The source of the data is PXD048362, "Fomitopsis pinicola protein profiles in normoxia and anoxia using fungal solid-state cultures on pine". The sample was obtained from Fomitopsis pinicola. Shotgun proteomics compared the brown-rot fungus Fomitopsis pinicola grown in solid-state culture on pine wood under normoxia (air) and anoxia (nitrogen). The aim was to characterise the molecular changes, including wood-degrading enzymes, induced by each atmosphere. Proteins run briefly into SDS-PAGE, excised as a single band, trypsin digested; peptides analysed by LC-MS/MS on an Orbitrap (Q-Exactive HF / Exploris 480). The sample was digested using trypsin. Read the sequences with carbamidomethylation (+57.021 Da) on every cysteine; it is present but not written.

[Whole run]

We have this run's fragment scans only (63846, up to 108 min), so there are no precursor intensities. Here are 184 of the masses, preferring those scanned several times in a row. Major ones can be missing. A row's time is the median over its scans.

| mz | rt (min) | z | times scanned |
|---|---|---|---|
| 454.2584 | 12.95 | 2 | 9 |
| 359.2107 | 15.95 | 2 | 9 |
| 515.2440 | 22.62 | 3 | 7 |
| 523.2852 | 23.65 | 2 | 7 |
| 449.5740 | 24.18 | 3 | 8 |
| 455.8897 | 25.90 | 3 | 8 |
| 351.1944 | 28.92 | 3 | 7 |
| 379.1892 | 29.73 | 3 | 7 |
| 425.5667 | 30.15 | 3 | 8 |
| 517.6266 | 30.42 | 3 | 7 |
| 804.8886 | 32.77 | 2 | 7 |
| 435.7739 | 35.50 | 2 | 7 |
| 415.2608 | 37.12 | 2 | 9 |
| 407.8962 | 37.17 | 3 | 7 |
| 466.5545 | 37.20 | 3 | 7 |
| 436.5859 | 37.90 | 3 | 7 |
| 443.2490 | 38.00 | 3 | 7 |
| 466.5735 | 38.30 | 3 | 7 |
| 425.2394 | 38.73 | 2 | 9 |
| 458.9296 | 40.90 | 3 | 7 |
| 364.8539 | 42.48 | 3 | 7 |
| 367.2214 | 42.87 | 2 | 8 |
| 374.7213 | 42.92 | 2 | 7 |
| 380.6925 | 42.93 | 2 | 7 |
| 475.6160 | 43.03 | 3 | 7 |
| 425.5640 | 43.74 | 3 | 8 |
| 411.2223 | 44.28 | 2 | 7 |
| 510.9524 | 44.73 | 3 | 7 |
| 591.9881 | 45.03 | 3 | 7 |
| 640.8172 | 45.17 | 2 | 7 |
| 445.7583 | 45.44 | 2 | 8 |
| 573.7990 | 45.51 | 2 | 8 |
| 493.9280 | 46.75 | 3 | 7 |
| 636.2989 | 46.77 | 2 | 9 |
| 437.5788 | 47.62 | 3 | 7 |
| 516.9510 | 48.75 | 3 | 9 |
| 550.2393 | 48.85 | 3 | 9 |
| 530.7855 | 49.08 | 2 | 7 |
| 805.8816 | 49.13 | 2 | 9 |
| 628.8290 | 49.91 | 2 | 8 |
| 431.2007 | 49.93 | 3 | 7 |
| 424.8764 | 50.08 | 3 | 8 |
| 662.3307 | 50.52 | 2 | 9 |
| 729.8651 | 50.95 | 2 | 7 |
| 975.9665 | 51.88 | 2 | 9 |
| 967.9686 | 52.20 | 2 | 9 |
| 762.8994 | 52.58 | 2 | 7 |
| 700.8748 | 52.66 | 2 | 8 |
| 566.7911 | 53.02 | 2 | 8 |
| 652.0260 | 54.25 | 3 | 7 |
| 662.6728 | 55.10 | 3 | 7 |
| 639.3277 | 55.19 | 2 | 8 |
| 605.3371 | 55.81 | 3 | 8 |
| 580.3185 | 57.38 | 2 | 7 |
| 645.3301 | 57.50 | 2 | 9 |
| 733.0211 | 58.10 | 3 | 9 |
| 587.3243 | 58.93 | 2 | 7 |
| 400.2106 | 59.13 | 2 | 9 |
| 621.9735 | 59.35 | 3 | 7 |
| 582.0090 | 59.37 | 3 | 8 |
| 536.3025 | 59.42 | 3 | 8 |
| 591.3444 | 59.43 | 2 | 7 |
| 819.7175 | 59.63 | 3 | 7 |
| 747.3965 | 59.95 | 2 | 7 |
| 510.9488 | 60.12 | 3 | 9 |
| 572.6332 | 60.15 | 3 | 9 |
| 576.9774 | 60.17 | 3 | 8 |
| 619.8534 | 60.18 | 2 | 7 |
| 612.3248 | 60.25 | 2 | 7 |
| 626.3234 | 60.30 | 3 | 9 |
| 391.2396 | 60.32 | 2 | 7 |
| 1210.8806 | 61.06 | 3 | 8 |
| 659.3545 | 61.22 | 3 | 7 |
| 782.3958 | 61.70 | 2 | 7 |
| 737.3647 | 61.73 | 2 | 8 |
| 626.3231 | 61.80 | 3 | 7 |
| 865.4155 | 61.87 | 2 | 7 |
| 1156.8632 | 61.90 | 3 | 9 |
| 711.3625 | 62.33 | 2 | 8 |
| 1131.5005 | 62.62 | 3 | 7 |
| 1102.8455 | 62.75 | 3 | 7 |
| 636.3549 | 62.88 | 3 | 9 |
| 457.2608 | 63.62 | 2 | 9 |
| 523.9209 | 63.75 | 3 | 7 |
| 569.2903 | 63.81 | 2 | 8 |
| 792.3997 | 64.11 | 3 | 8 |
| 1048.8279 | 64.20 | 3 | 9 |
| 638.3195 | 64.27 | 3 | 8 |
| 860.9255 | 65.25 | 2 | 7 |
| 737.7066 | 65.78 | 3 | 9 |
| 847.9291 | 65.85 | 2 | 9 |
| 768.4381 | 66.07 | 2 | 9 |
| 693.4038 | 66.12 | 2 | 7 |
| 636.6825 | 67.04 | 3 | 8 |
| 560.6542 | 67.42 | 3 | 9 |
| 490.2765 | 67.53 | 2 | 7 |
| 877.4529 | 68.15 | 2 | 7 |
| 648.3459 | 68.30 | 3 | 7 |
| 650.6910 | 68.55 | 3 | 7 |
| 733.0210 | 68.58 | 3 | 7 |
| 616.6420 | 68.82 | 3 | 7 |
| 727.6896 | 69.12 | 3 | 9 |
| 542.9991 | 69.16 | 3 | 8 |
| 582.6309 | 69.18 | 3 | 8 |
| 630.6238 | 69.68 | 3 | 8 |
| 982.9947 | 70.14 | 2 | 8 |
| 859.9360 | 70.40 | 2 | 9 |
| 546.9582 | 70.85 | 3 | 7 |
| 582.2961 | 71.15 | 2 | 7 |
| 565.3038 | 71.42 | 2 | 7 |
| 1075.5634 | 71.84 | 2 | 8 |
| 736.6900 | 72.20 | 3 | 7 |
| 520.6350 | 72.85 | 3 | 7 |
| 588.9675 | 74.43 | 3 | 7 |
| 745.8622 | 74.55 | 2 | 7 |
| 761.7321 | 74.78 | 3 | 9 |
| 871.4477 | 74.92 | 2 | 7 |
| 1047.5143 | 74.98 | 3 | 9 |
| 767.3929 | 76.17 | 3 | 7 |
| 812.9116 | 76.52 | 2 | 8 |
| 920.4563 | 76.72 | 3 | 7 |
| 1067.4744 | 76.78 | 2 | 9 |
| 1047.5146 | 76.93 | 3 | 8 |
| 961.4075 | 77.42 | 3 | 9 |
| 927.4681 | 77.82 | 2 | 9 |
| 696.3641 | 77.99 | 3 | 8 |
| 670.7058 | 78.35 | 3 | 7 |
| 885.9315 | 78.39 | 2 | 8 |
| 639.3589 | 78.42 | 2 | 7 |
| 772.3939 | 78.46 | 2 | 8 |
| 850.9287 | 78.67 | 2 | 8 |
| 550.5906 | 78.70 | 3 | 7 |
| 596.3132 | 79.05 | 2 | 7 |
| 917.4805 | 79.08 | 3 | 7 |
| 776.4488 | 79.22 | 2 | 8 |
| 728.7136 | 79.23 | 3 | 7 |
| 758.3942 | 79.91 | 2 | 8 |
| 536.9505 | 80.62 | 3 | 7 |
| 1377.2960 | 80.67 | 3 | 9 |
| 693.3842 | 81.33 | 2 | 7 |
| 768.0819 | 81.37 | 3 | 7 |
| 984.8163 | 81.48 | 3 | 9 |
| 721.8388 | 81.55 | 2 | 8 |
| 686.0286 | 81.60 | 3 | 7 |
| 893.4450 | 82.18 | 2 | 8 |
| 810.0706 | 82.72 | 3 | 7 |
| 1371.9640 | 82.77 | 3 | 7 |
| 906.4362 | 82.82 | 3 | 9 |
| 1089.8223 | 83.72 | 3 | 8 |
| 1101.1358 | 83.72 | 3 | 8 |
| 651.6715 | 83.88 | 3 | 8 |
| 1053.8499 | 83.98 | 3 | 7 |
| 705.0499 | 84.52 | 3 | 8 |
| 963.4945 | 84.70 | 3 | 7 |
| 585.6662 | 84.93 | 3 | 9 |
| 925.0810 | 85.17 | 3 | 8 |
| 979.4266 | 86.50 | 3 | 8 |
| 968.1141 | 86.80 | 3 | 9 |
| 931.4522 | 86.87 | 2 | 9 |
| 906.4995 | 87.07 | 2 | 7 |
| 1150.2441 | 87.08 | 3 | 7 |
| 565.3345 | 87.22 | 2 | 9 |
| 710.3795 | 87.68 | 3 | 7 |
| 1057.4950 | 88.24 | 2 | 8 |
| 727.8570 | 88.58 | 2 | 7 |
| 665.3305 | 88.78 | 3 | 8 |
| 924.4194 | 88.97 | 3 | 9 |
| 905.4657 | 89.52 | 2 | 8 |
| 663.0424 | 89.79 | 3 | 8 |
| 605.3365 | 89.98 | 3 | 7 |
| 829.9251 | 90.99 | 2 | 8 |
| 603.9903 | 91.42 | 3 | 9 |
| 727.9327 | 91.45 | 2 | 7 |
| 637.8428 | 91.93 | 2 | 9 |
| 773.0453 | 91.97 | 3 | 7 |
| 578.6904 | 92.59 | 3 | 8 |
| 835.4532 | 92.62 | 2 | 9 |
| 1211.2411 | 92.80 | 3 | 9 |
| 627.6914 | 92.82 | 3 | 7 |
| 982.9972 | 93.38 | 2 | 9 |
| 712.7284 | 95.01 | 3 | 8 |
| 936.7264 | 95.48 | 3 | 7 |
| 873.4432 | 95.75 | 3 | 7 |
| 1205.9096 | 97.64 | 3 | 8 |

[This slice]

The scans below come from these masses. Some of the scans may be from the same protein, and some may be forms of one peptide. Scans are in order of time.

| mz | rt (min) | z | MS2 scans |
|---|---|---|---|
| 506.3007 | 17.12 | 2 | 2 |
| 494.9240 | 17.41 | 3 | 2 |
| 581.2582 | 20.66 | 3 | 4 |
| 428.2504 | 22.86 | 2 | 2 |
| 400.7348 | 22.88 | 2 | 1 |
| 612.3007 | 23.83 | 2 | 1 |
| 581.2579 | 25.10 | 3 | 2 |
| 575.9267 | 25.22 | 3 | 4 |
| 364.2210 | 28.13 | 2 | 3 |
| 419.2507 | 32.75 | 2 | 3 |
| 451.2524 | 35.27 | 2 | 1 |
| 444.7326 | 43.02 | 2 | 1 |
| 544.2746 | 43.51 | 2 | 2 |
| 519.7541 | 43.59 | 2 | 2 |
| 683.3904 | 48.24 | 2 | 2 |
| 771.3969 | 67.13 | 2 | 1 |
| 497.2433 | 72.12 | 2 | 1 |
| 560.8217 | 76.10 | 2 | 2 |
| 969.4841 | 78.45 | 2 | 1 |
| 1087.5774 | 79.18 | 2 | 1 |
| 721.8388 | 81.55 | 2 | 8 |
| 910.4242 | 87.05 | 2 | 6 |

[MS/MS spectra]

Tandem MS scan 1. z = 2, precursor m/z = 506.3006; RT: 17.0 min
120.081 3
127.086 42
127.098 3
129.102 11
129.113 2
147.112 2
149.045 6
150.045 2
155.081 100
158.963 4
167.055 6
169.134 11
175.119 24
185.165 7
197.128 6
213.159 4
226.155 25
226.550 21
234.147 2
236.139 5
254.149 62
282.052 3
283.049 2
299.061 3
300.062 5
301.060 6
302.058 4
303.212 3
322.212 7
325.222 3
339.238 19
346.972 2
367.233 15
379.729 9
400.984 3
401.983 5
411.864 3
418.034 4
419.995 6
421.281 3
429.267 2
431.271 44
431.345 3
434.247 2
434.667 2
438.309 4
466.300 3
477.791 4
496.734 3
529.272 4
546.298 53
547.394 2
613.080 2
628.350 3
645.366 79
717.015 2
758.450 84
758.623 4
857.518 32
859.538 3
Proposed peptides:
1. GPVLVDGAKR 99%
Source protein: Alpha-L-rhamnosidase six-hairpin glycosidase domain-containing protein (FOMPIDRAFT_145400, S8DQD7, Fomitopsis schrenkii)
Peak labels: 175.119: y1, 303.212: y2, 431.271: y4, 546.298: y5, 645.366: y6, 758.450: y7, 379.729: y7++, 857.518: y8, 429.267: y8++, 477.791: y9++, 155.081: b2, 254.149: b3, 367.233: b4, 466.300: b5, 529.272: y5-NH3, 236.139: b3-H2O, 127.086: a2, 226.155: a3, 339.238: a4, 438.309: a5, 169.134: internal-PV-CO, 185.165: internal-VL-CO, 197.128: internal-PV, 213.159: internal-VL, 129.113: imm R

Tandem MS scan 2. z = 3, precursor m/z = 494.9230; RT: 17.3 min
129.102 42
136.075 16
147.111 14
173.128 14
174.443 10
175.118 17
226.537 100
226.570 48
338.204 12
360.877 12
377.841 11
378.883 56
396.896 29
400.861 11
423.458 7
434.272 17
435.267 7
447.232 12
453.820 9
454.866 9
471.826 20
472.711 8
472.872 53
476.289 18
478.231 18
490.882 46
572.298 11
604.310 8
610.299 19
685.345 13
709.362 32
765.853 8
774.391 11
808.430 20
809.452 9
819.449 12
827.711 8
Proposed peptides:
1. LSSSGDKVVYTNGR 90%
Source protein: Anaphase-promoting complex subunit 4-like WD40 domain-containing protein (FOMPIDRAFT_1023695, S8FGL1, Fomitopsis schrenkii)
Peak labels: 175.118: y1, 447.232: y4, 610.299: y5, 709.362: y6, 808.430: y7, 685.345: y13++, 774.391: b8, 173.128: a2, 478.231: internal-VYTN, 136.075: imm Y

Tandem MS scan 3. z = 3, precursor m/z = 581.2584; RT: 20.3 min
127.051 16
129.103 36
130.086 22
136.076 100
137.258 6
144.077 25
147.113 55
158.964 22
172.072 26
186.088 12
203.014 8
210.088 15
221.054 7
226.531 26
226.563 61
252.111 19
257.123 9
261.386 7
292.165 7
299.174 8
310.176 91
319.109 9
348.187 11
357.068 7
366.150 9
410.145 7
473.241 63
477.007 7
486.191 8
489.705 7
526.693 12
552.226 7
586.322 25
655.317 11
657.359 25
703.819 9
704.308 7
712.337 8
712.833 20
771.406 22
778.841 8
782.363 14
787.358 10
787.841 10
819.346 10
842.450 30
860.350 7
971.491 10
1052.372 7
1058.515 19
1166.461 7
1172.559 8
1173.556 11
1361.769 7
Proposed peptides:
1. NGM(+15.99)GGHNSEANALYYK 99%
Source protein: Alpha-L-rhamnosidase six-hairpin glycosidase domain-containing protein (FOMPIDRAFT_145400, S8DQD7, Fomitopsis schrenkii)
Peak labels: 147.113: y1, 310.176: y2, 473.241: y3, 586.322: y4, 657.359: y5, 771.406: y6, 842.450: y7, 971.491: y8, 1058.515: y9, 1172.559: y10, 655.317: y11++, 712.337: y13++, 172.072: b2, 319.109: b3, 486.191: b10++, 129.103: y1-H2O, 130.086: y1-NH3, 292.165: y2-H2O, 703.819: y13-NH3++, 144.077: a2, 186.088: internal-AN, 252.111: internal-HN, 257.123: internal-ANA, 299.174: internal-NAL, 366.150: internal-GGHN, 136.076: imm Y, 1173.556: y10 isotope

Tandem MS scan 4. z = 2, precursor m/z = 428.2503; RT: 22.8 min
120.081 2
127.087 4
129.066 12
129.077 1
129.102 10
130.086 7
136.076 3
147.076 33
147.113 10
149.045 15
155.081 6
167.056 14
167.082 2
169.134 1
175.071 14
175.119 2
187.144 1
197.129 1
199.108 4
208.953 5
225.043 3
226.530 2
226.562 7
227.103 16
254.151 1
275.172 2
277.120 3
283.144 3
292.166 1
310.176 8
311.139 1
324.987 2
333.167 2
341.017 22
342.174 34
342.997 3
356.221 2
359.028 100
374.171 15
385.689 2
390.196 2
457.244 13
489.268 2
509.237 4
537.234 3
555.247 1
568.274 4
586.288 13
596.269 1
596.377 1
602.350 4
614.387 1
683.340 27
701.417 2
Against scan 1, the neutral mass is about 156.10 Da lighter. The peaks in common include that scan's b2 and b3. Shifted by that mass: scan 1's y2 to 147.113 (y1 here), y4 to 275.172 (y3 here), y5 to 390.196 (y4 here), y6 to 489.268 (y5 here), y7 to 602.350 (y6 here).
Proposed peptides:
1. GPVLVDGAK 90%
Source protein: Alpha-L-rhamnosidase six-hairpin glycosidase domain-containing protein (FOMPIDRAFT_145400, S8DQD7, Fomitopsis schrenkii)
Peak labels: 147.113: y1, 275.172: y3, 390.196: y4, 489.268: y5, 602.350: y6, 701.417: y7, 155.081: b2, 254.151: b3, 129.102: y1-H2O, 130.086: y1-NH3, 127.087: a2

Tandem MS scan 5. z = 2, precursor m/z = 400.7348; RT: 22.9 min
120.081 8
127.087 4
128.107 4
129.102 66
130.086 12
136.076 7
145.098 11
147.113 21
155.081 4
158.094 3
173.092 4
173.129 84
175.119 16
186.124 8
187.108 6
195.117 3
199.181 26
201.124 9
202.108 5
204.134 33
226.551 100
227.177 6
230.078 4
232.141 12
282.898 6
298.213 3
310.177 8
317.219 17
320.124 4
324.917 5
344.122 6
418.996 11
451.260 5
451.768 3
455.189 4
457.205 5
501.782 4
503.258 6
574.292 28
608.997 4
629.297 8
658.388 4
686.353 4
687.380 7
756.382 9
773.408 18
Proposed peptides:
1. IIAVGDGR 95%
Source protein: Anaphase-promoting complex subunit 4-like WD40 domain-containing protein (FOMPIDRAFT_1023695, S8FGL1, Fomitopsis schrenkii)
Peak labels: 175.119: y1, 232.141: y2, 503.258: y5, 574.292: y6, 687.380: y7, 227.177: b2, 298.213: b3, 158.094: y1-NH3, 199.181: a2

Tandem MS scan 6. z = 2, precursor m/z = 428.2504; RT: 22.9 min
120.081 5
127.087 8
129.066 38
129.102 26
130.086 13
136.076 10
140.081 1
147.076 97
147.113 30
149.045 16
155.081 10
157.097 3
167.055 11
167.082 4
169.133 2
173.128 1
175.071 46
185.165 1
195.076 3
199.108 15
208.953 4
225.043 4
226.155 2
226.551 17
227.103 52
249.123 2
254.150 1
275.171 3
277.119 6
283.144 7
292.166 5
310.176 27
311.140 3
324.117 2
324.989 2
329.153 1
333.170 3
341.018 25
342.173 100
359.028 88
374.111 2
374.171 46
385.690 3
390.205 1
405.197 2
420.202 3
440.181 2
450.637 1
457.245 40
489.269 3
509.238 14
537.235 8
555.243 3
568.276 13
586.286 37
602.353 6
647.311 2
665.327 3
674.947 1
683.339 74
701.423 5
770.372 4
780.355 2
Same precursor as scan 4 and at about the same time. The peaks in common include scan 4's b2, b3, y1, y3, y4, y5, y6 and y7.
Proposed peptides:
1. GPVLVDGAK 80%
Source protein: Alpha-L-rhamnosidase six-hairpin glycosidase domain-containing protein (FOMPIDRAFT_145400, S8DQD7, Fomitopsis schrenkii), if the peptide is right
Peak labels: 147.113: y1, 275.171: y3, 390.205: y4, 489.269: y5, 602.353: y6, 701.423: y7, 155.081: b2, 254.150: b3, 129.102: y1-H2O, 130.086: y1-NH3, 127.087: a2, 226.155: a3

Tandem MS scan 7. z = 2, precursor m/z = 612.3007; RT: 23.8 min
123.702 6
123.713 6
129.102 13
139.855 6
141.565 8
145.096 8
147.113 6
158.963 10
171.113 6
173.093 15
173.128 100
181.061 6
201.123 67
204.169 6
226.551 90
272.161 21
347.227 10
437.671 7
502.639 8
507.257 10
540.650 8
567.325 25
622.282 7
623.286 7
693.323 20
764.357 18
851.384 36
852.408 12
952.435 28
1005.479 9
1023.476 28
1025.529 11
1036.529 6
Proposed peptides:
1. SLATSAADCTVK 99%
Source protein: Anaphase-promoting complex subunit 4-like WD40 domain-containing protein (FOMPIDRAFT_1023695, S8FGL1, Fomitopsis schrenkii)
Peak labels: 147.113: y1, 347.227: y3, 507.257: y4, 622.282: y5, 693.323: y6, 764.357: y7, 851.384: y8, 952.435: y9, 1023.476: y10, 201.123: b2, 272.161: b3, 129.102: y1-H2O, 1005.479: y10-H2O, 173.128: a2, 145.096: internal-AT-CO, 173.093: internal-AT

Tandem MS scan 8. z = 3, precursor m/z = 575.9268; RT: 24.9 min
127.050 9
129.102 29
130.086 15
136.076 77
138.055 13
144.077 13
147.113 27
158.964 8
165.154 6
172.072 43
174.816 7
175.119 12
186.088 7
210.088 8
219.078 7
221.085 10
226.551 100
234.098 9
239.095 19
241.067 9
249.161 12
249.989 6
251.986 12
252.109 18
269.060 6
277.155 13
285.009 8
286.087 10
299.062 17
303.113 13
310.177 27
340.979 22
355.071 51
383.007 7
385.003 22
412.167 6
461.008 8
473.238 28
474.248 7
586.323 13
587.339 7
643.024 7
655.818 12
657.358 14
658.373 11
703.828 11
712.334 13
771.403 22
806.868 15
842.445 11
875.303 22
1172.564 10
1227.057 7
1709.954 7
Relative to scan 3, this peptide measures about 15.99 Da lighter. The peaks in common include scan 3's y2, y3, y4, y5, y6, y7, y10 and y13++. Moved by the same mass: scan 3's b3 to 303.113.
Proposed peptides:
1. NGMGGHNSEANALYYK 99%
Source protein: Alpha-L-rhamnosidase six-hairpin glycosidase domain-containing protein (FOMPIDRAFT_145400, S8DQD7, Fomitopsis schrenkii)
Peak labels: 147.113: y1, 310.177: y2, 473.238: y3, 586.323: y4, 657.358: y5, 771.403: y6, 842.445: y7, 1172.564: y10, 712.334: y13++, 172.072: b2, 303.113: b3, 129.102: y1-H2O, 130.086: y1-NH3, 703.828: y13-NH3++, 286.087: b3-NH3, 144.077: a2, 252.109: internal-GGH, 136.076: imm Y

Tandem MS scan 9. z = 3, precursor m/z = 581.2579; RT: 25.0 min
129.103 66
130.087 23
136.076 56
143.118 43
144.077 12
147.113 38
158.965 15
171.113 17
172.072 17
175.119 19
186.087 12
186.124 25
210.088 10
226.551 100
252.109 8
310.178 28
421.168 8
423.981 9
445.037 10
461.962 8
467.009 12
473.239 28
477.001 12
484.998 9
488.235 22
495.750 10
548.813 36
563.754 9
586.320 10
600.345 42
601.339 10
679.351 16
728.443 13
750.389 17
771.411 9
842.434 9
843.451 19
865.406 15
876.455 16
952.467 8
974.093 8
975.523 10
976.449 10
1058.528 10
The same precursor as scan 3, but 5 min later. Shared peaks include scan 3's b2, y1, y2, y3, y4, y6, y7 and y9.
Proposed peptides:
1. NGM(+15.99)GGHNSEANALYYK 99%
Source protein: Alpha-L-rhamnosidase six-hairpin glycosidase domain-containing protein (FOMPIDRAFT_145400, S8DQD7, Fomitopsis schrenkii)
Peak labels: 147.113: y1, 310.178: y2, 473.239: y3, 586.320: y4, 771.411: y6, 842.434: y7, 1058.528: y9, 172.072: b2, 129.103: y1-H2O, 130.087: y1-NH3, 144.077: a2, 252.109: internal-GGH, 136.076: imm Y

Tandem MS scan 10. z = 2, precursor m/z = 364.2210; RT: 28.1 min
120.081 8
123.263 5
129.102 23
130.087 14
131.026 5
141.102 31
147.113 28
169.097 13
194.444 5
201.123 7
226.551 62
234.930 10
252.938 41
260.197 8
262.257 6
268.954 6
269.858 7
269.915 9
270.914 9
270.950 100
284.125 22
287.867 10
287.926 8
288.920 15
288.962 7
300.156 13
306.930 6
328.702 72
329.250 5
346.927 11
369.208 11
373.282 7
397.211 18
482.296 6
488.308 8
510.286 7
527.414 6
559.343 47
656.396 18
Proposed peptides:
1. APADILK 99%
Source protein: BD-FAE-like domain-containing protein (FOMPIDRAFT_1047945, S8FVJ3, Fomitopsis schrenkii)
Peak labels: 147.113: y1, 260.197: y2, 373.282: y3, 488.308: y4, 559.343: y5, 656.396: y6, 328.702: y6++, 169.097: b2, 129.102: y1-H2O, 130.087: y1-NH3, 141.102: a2, 284.125: internal-PAD, 300.156: internal-ADI, 397.211: internal-PADI

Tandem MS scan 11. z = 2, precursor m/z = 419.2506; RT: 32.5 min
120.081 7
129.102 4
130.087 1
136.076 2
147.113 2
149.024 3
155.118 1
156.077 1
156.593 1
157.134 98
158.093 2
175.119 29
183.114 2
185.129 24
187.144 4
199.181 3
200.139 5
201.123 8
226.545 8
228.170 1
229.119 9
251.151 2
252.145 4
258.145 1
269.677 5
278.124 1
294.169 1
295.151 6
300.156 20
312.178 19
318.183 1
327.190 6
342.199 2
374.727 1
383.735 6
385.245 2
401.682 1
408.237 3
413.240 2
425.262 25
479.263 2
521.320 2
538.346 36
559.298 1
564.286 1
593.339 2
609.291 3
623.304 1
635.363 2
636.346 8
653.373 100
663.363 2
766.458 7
Proposed peptides:
1. ALDLLHR 99%
Source protein: Alpha-L-rhamnosidase six-hairpin glycosidase domain-containing protein (FOMPIDRAFT_145400, S8DQD7, Fomitopsis schrenkii)
Peak labels: 175.119: y1, 312.178: y2, 425.262: y3, 538.346: y4, 269.677: y4++, 653.373: y5, 327.190: y5++, 766.458: y6, 383.735: y6++, 185.129: b2, 300.156: b3, 413.240: b4, 158.093: y1-NH3, 294.169: y2-H2O, 295.151: y2-NH3, 408.237: y3-NH3, 521.320: y4-NH3, 635.363: y5-H2O, 636.346: y5-NH3, 318.183: y5-H2O++, 374.727: y6-H2O++, 157.134: a2, 385.245: a4, 201.123: internal-LD-CO, 229.119: internal-LD, 251.151: internal-LH, 479.263: internal-DLLH

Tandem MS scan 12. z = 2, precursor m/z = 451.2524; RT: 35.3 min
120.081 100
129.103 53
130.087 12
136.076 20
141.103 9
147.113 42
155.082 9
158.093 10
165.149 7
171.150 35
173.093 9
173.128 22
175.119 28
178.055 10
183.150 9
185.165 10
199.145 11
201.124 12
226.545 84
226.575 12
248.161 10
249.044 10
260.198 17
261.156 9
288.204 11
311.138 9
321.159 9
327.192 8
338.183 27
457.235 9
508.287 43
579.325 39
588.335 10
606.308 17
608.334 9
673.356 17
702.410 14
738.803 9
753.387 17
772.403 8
Proposed peptides: not identified

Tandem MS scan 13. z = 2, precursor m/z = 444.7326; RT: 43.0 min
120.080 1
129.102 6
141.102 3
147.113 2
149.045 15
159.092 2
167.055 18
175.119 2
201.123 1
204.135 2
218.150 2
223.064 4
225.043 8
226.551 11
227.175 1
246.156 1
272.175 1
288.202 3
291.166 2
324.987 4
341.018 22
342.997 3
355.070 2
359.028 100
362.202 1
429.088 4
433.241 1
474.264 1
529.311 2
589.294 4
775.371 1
Proposed peptides:
1. LWDVEAR 90%
Source protein: Anaphase-promoting complex subunit 4-like WD40 domain-containing protein (FOMPIDRAFT_1023695, S8FGL1, Fomitopsis schrenkii)
Peak labels: 175.119: y1, 246.156: y2, 474.264: y4, 589.294: y5, 775.371: y6, 272.175: a2, 159.092: imm W

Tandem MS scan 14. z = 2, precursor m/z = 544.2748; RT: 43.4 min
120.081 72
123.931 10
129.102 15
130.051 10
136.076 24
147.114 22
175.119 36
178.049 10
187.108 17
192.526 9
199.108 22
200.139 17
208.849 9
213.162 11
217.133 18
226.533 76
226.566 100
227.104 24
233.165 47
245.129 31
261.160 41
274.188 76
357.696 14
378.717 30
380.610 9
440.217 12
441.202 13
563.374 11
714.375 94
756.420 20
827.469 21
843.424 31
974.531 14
Proposed peptides:
1. FPEPVEDVR 98%
Source protein: BD-FAE-like domain-containing protein (FOMPIDRAFT_1047945, S8FVJ3, Fomitopsis schrenkii)
Peak labels: 175.119: y1, 274.188: y2, 714.375: y6, 357.696: y6++, 843.424: y7, 245.129: b2, 217.133: a2, 441.202: internal-PVED, 120.081: imm F

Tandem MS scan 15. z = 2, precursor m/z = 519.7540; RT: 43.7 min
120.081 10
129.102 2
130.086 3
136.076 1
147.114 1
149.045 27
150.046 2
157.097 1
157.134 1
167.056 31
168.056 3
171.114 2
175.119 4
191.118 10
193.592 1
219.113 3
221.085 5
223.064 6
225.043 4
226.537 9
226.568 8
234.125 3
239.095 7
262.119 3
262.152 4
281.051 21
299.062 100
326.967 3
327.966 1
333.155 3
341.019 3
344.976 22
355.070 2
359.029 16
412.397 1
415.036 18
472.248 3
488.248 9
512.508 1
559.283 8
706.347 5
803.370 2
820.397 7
Proposed peptides:
1. AFNFAPESR 95%
Source protein: Alpha-L-rhamnosidase six-hairpin glycosidase domain-containing protein (FOMPIDRAFT_145400, S8DQD7, Fomitopsis schrenkii)
Peak labels: 175.119: y1, 262.152: y2, 488.248: y4, 559.283: y5, 706.347: y6, 820.397: y7, 219.113: b2, 333.155: b3, 803.370: y7-NH3, 191.118: a2, 120.081: imm F

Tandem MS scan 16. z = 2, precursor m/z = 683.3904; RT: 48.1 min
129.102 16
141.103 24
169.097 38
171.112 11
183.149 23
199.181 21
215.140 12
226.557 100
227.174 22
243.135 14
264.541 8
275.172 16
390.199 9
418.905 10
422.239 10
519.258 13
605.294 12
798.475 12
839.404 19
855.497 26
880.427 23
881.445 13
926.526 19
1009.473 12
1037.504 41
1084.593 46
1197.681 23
Proposed peptides:
1. APIGTAGPVLVDGAK 99%
Source protein: Alpha-L-rhamnosidase six-hairpin glycosidase domain-containing protein (FOMPIDRAFT_145400, S8DQD7, Fomitopsis schrenkii)
Peak labels: 275.172: y3, 390.199: y4, 798.475: y8, 855.497: y9, 926.526: y10, 1084.593: y12, 1197.681: y13, 169.097: b2, 129.102: y1-H2O, 422.239: b5-H2O, 141.103: a2

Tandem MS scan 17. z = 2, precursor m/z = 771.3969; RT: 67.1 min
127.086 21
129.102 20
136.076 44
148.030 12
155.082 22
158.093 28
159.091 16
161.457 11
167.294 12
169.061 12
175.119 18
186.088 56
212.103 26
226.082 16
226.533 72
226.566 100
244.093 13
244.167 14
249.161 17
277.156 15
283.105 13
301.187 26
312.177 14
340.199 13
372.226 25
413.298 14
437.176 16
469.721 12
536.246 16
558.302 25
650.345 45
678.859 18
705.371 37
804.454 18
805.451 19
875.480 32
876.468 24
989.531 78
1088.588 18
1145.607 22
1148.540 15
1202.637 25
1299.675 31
Proposed peptides:
1. NAGPGGVNAVFWAGPK 99%
Source protein: Anaphase-promoting complex subunit 4-like WD40 domain-containing protein (FOMPIDRAFT_1023695, S8FGL1, Fomitopsis schrenkii)
Peak labels: 244.167: y2, 301.187: y3, 372.226: y4, 558.302: y5, 705.371: y6, 804.454: y7, 875.480: y8, 989.531: y9, 1088.588: y10, 1145.607: y11, 1202.637: y12, 1299.675: y13, 650.345: y13++, 678.859: y14++, 186.088: b2, 129.102: y1-H2O, 169.061: b2-NH3, 226.082: b3-NH3, 437.176: b6-NH3, 536.246: b7-NH3, 158.093: a2, 127.086: internal-GP-CO, 155.082: internal-GP, 212.103: internal-GPG, 159.091: imm W

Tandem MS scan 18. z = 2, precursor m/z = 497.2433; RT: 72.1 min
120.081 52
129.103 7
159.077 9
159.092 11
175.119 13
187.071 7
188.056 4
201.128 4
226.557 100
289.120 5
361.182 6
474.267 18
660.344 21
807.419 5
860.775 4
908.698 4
Proposed peptides:
1. DAFWLADR 99%
Source protein: Alpha-L-rhamnosidase six-hairpin glycosidase domain-containing protein (FOMPIDRAFT_145400, S8DQD7, Fomitopsis schrenkii)
Peak labels: 175.119: y1, 361.182: y3, 474.267: y4, 660.344: y5, 807.419: y6, 187.071: b2, 159.077: a2, 120.081: imm F, 159.092: imm W

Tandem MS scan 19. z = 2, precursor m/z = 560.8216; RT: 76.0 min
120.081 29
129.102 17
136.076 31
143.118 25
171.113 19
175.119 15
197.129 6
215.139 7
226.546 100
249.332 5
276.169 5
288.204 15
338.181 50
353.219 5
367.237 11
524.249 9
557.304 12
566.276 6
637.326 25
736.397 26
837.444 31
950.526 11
Proposed peptides:
1. GILTVIADYR 99%
Source protein: BD-FAE-like domain-containing protein (FOMPIDRAFT_1047945, S8FVJ3, Fomitopsis schrenkii)
Peak labels: 175.119: y1, 338.181: y2, 524.249: y4, 637.326: y5, 736.397: y6, 837.444: y7, 950.526: y8, 171.113: b2, 367.237: b4-H2O, 143.118: a2, 197.129: internal-LT-H2O, 215.139: internal-LT, 136.076: imm Y

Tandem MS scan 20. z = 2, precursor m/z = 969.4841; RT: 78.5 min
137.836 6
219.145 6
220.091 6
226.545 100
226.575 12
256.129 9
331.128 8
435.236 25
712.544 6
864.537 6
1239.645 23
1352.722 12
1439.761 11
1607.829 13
Proposed peptides:
1. SDQPASLSYNDVLLPYR 90%
Source protein: Clavaminate synthase-like protein (FOMPIDRAFT_1023045, S8FL01, Fomitopsis schrenkii)
Peak labels: 435.236: y3, 1239.645: y10, 1352.722: y11, 1439.761: y12, 1607.829: y14, 331.128: b3, 256.129: internal-PAS

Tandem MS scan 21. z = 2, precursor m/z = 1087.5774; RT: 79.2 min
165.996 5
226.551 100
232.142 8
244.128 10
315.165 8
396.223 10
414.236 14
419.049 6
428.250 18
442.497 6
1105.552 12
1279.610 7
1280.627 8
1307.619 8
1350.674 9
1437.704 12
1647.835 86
Proposed peptides:
1. AITAAVPLSASSPTFLAGTADGR 90%
Source protein: Anaphase-promoting complex subunit 4-like WD40 domain-containing protein (FOMPIDRAFT_1023695, S8FGL1, Fomitopsis schrenkii)
Peak labels: 232.142: y2, 1105.552: y11, 1279.610: y13, 1350.674: y14, 1437.704: y15, 1647.835: y17, 428.250: b5, 244.128: internal-TAA

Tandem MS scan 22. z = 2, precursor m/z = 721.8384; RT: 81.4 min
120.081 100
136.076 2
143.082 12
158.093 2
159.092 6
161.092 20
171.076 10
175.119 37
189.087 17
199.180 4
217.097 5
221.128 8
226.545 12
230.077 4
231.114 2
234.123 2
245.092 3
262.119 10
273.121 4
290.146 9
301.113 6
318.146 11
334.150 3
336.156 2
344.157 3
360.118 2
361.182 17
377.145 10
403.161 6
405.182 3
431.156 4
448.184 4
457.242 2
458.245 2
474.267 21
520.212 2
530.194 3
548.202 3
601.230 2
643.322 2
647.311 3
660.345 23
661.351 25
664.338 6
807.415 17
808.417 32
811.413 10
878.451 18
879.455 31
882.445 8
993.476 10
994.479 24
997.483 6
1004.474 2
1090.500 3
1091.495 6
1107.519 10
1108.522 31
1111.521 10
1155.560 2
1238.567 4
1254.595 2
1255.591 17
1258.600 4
Relative to scan 18, this peptide measures about 449.19 Da heavier. Recurring here: that scan's y1, y3, y4, y5 and y6.
Proposed peptides:
1. STFNDAFWLADR 99%
Source protein: Alpha-L-rhamnosidase six-hairpin glycosidase domain-containing protein (FOMPIDRAFT_145400, S8DQD7, Fomitopsis schrenkii)
Peak labels: 175.119: y1, 290.146: y2, 361.182: y3, 474.267: y4, 660.345: y5, 807.415: y6, 878.451: y7, 993.476: y8, 1107.519: y9, 1254.595: y10, 189.087: b2, 336.156: b3, 158.093: y1-NH3, 273.121: y2-NH3, 344.157: y3-NH3, 457.242: y4-NH3, 643.322: y5-NH3, 1090.500: y9-NH3, 171.076: b2-H2O, 318.146: b3-H2O, 548.202: b5-NH3, 161.092: a2, 230.077: internal-ND, 234.123: internal-FN-CO, 262.119: internal-FN, 301.113: internal-NDA, 377.145: internal-FND, 448.184: internal-FNDA, 120.081: imm F, 159.092: imm W

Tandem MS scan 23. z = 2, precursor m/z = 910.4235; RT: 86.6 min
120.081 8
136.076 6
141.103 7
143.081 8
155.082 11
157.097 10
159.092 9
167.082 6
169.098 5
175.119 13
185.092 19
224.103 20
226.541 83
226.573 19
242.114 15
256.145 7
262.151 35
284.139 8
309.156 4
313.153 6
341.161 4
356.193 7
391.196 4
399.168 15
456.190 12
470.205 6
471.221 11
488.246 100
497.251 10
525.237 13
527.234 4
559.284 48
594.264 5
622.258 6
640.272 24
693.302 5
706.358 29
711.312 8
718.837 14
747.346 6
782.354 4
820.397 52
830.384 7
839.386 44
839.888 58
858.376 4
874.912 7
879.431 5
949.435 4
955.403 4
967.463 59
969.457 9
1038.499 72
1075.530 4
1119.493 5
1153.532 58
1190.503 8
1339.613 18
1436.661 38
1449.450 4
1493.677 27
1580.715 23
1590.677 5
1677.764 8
Relative to scan 15, this peptide measures about 781.34 Da heavier. The peaks in common include scan 15's y1, y2, y4, y5, y6 and y7.
Proposed peptides:
1. AAPSGPWDAFNFAPESR 99%
Source protein: Alpha-L-rhamnosidase six-hairpin glycosidase domain-containing protein (FOMPIDRAFT_145400, S8DQD7, Fomitopsis schrenkii)
Peak labels: 175.119: y1, 262.151: y2, 391.196: y3, 488.246: y4, 559.284: y5, 706.358: y6, 820.397: y7, 967.463: y8, 1038.499: y9, 1153.532: y10, 1339.613: y11, 1436.661: y12, 718.837: y12++, 1493.677: y13, 747.346: y13++, 1580.715: y14, 1677.764: y15, 839.386: y15++, 874.912: y16++, 143.081: b2, 782.354: b8, 471.221: y4-NH3, 830.384: y15-H2O++, 309.156: b4-H2O, 141.103: internal-AP-CO, 155.082: internal-GP, 157.097: internal-PS-CO, 167.082: internal-PS-H2O, 169.098: internal-AP, 185.092: internal-PS, 224.103: internal-PSG-H2O, 242.114: internal-PSG, 256.145: internal-PW-CO, 284.139: internal-PW, 313.153: internal-APSG, 341.161: internal-GPW, 399.168: internal-PWD, 456.190: internal-GPWD, 470.205: internal-PWDA, 640.272: internal-PSGPWD, 120.081: imm F, 159.092: imm W, 839.888: y15++ isotope

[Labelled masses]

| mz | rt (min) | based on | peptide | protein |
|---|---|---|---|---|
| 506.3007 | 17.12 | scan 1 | GPVLVDGAKR | Alpha-L-rhamnosidase six-hairpin glycosidase domain-containing protein (S8DQD7) |
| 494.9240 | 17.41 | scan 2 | LSSSGDKVVYTNGR | Anaphase-promoting complex subunit 4-like WD40 domain-containing protein (S8FGL1) |
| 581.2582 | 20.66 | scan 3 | NGM(+15.99)GGHNSEANALYYK | Alpha-L-rhamnosidase six-hairpin glycosidase domain-containing protein (S8DQD7) |
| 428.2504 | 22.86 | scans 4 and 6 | GPVLVDGAK | Alpha-L-rhamnosidase six-hairpin glycosidase domain-containing protein (S8DQD7) |
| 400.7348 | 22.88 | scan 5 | IIAVGDGR | Anaphase-promoting complex subunit 4-like WD40 domain-containing protein (S8FGL1) |
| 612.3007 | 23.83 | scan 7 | SLATSAADCTVK | Anaphase-promoting complex subunit 4-like WD40 domain-containing protein (S8FGL1) |
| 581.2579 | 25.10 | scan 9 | NGM(+15.99)GGHNSEANALYYK | Alpha-L-rhamnosidase six-hairpin glycosidase domain-containing protein (S8DQD7) |
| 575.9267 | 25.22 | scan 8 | NGMGGHNSEANALYYK | Alpha-L-rhamnosidase six-hairpin glycosidase domain-containing protein (S8DQD7) |
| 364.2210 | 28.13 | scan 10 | APADILK | BD-FAE-like domain-containing protein (S8FVJ3) |
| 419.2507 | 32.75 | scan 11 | ALDLLHR | Alpha-L-rhamnosidase six-hairpin glycosidase domain-containing protein (S8DQD7) |
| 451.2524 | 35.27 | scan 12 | unlabelled | - |
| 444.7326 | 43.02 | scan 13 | LWDVEAR | Anaphase-promoting complex subunit 4-like WD40 domain-containing protein (S8FGL1) |
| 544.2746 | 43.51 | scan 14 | FPEPVEDVR | BD-FAE-like domain-containing protein (S8FVJ3) |
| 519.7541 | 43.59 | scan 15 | AFNFAPESR | Alpha-L-rhamnosidase six-hairpin glycosidase domain-containing protein (S8DQD7) |
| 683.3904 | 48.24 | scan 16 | APIGTAGPVLVDGAK | Alpha-L-rhamnosidase six-hairpin glycosidase domain-containing protein (S8DQD7) |
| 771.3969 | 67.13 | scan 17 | NAGPGGVNAVFWAGPK | Anaphase-promoting complex subunit 4-like WD40 domain-containing protein (S8FGL1) |
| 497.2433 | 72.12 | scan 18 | DAFWLADR | Alpha-L-rhamnosidase six-hairpin glycosidase domain-containing protein (S8DQD7) |
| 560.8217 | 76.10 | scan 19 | GILTVIADYR | BD-FAE-like domain-containing protein (S8FVJ3) |
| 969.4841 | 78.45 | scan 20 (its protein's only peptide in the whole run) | SDQPASLSYNDVLLPYR | Clavaminate synthase-like protein (S8FL01) (rests on one peptide) |
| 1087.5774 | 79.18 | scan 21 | AITAAVPLSASSPTFLAGTADGR | Anaphase-promoting complex subunit 4-like WD40 domain-containing protein (S8FGL1) |
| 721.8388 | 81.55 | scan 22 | STFNDAFWLADR | Alpha-L-rhamnosidase six-hairpin glycosidase domain-containing protein (S8DQD7) |
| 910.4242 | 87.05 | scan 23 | AAPSGPWDAFNFAPESR | Alpha-L-rhamnosidase six-hairpin glycosidase domain-containing protein (S8DQD7) |

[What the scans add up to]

- Scans 1, 3, 4, 8, 9, 11, 15, 16, 18, 22 and 23: 9 peptides of Alpha-L-rhamnosidase six-hairpin glycosidase domain-containing protein (FOMPIDRAFT_145400, S8DQD7, Fomitopsis schrenkii). These scans cover residues 19-35, 235-250, 373-388, 420-431 and 509-515 of its 672 residues. Scan 6 may belong here too.
- Scans 2, 5, 7, 13, 17 and 21: 6 peptides of Anaphase-promoting complex subunit 4-like WD40 domain-containing protein (FOMPIDRAFT_1023695, S8FGL1, Fomitopsis schrenkii). These scans cover residues 23-36, 115-122, 245-263, 320-342 and 562-577 of its 597 residues.
- Scans 10, 14 and 19: 3 peptides of BD-FAE-like domain-containing protein (FOMPIDRAFT_1047945, S8FVJ3, Fomitopsis schrenkii). These scans cover residues 110-119, 126-134 and 236-242 of its 333 residues.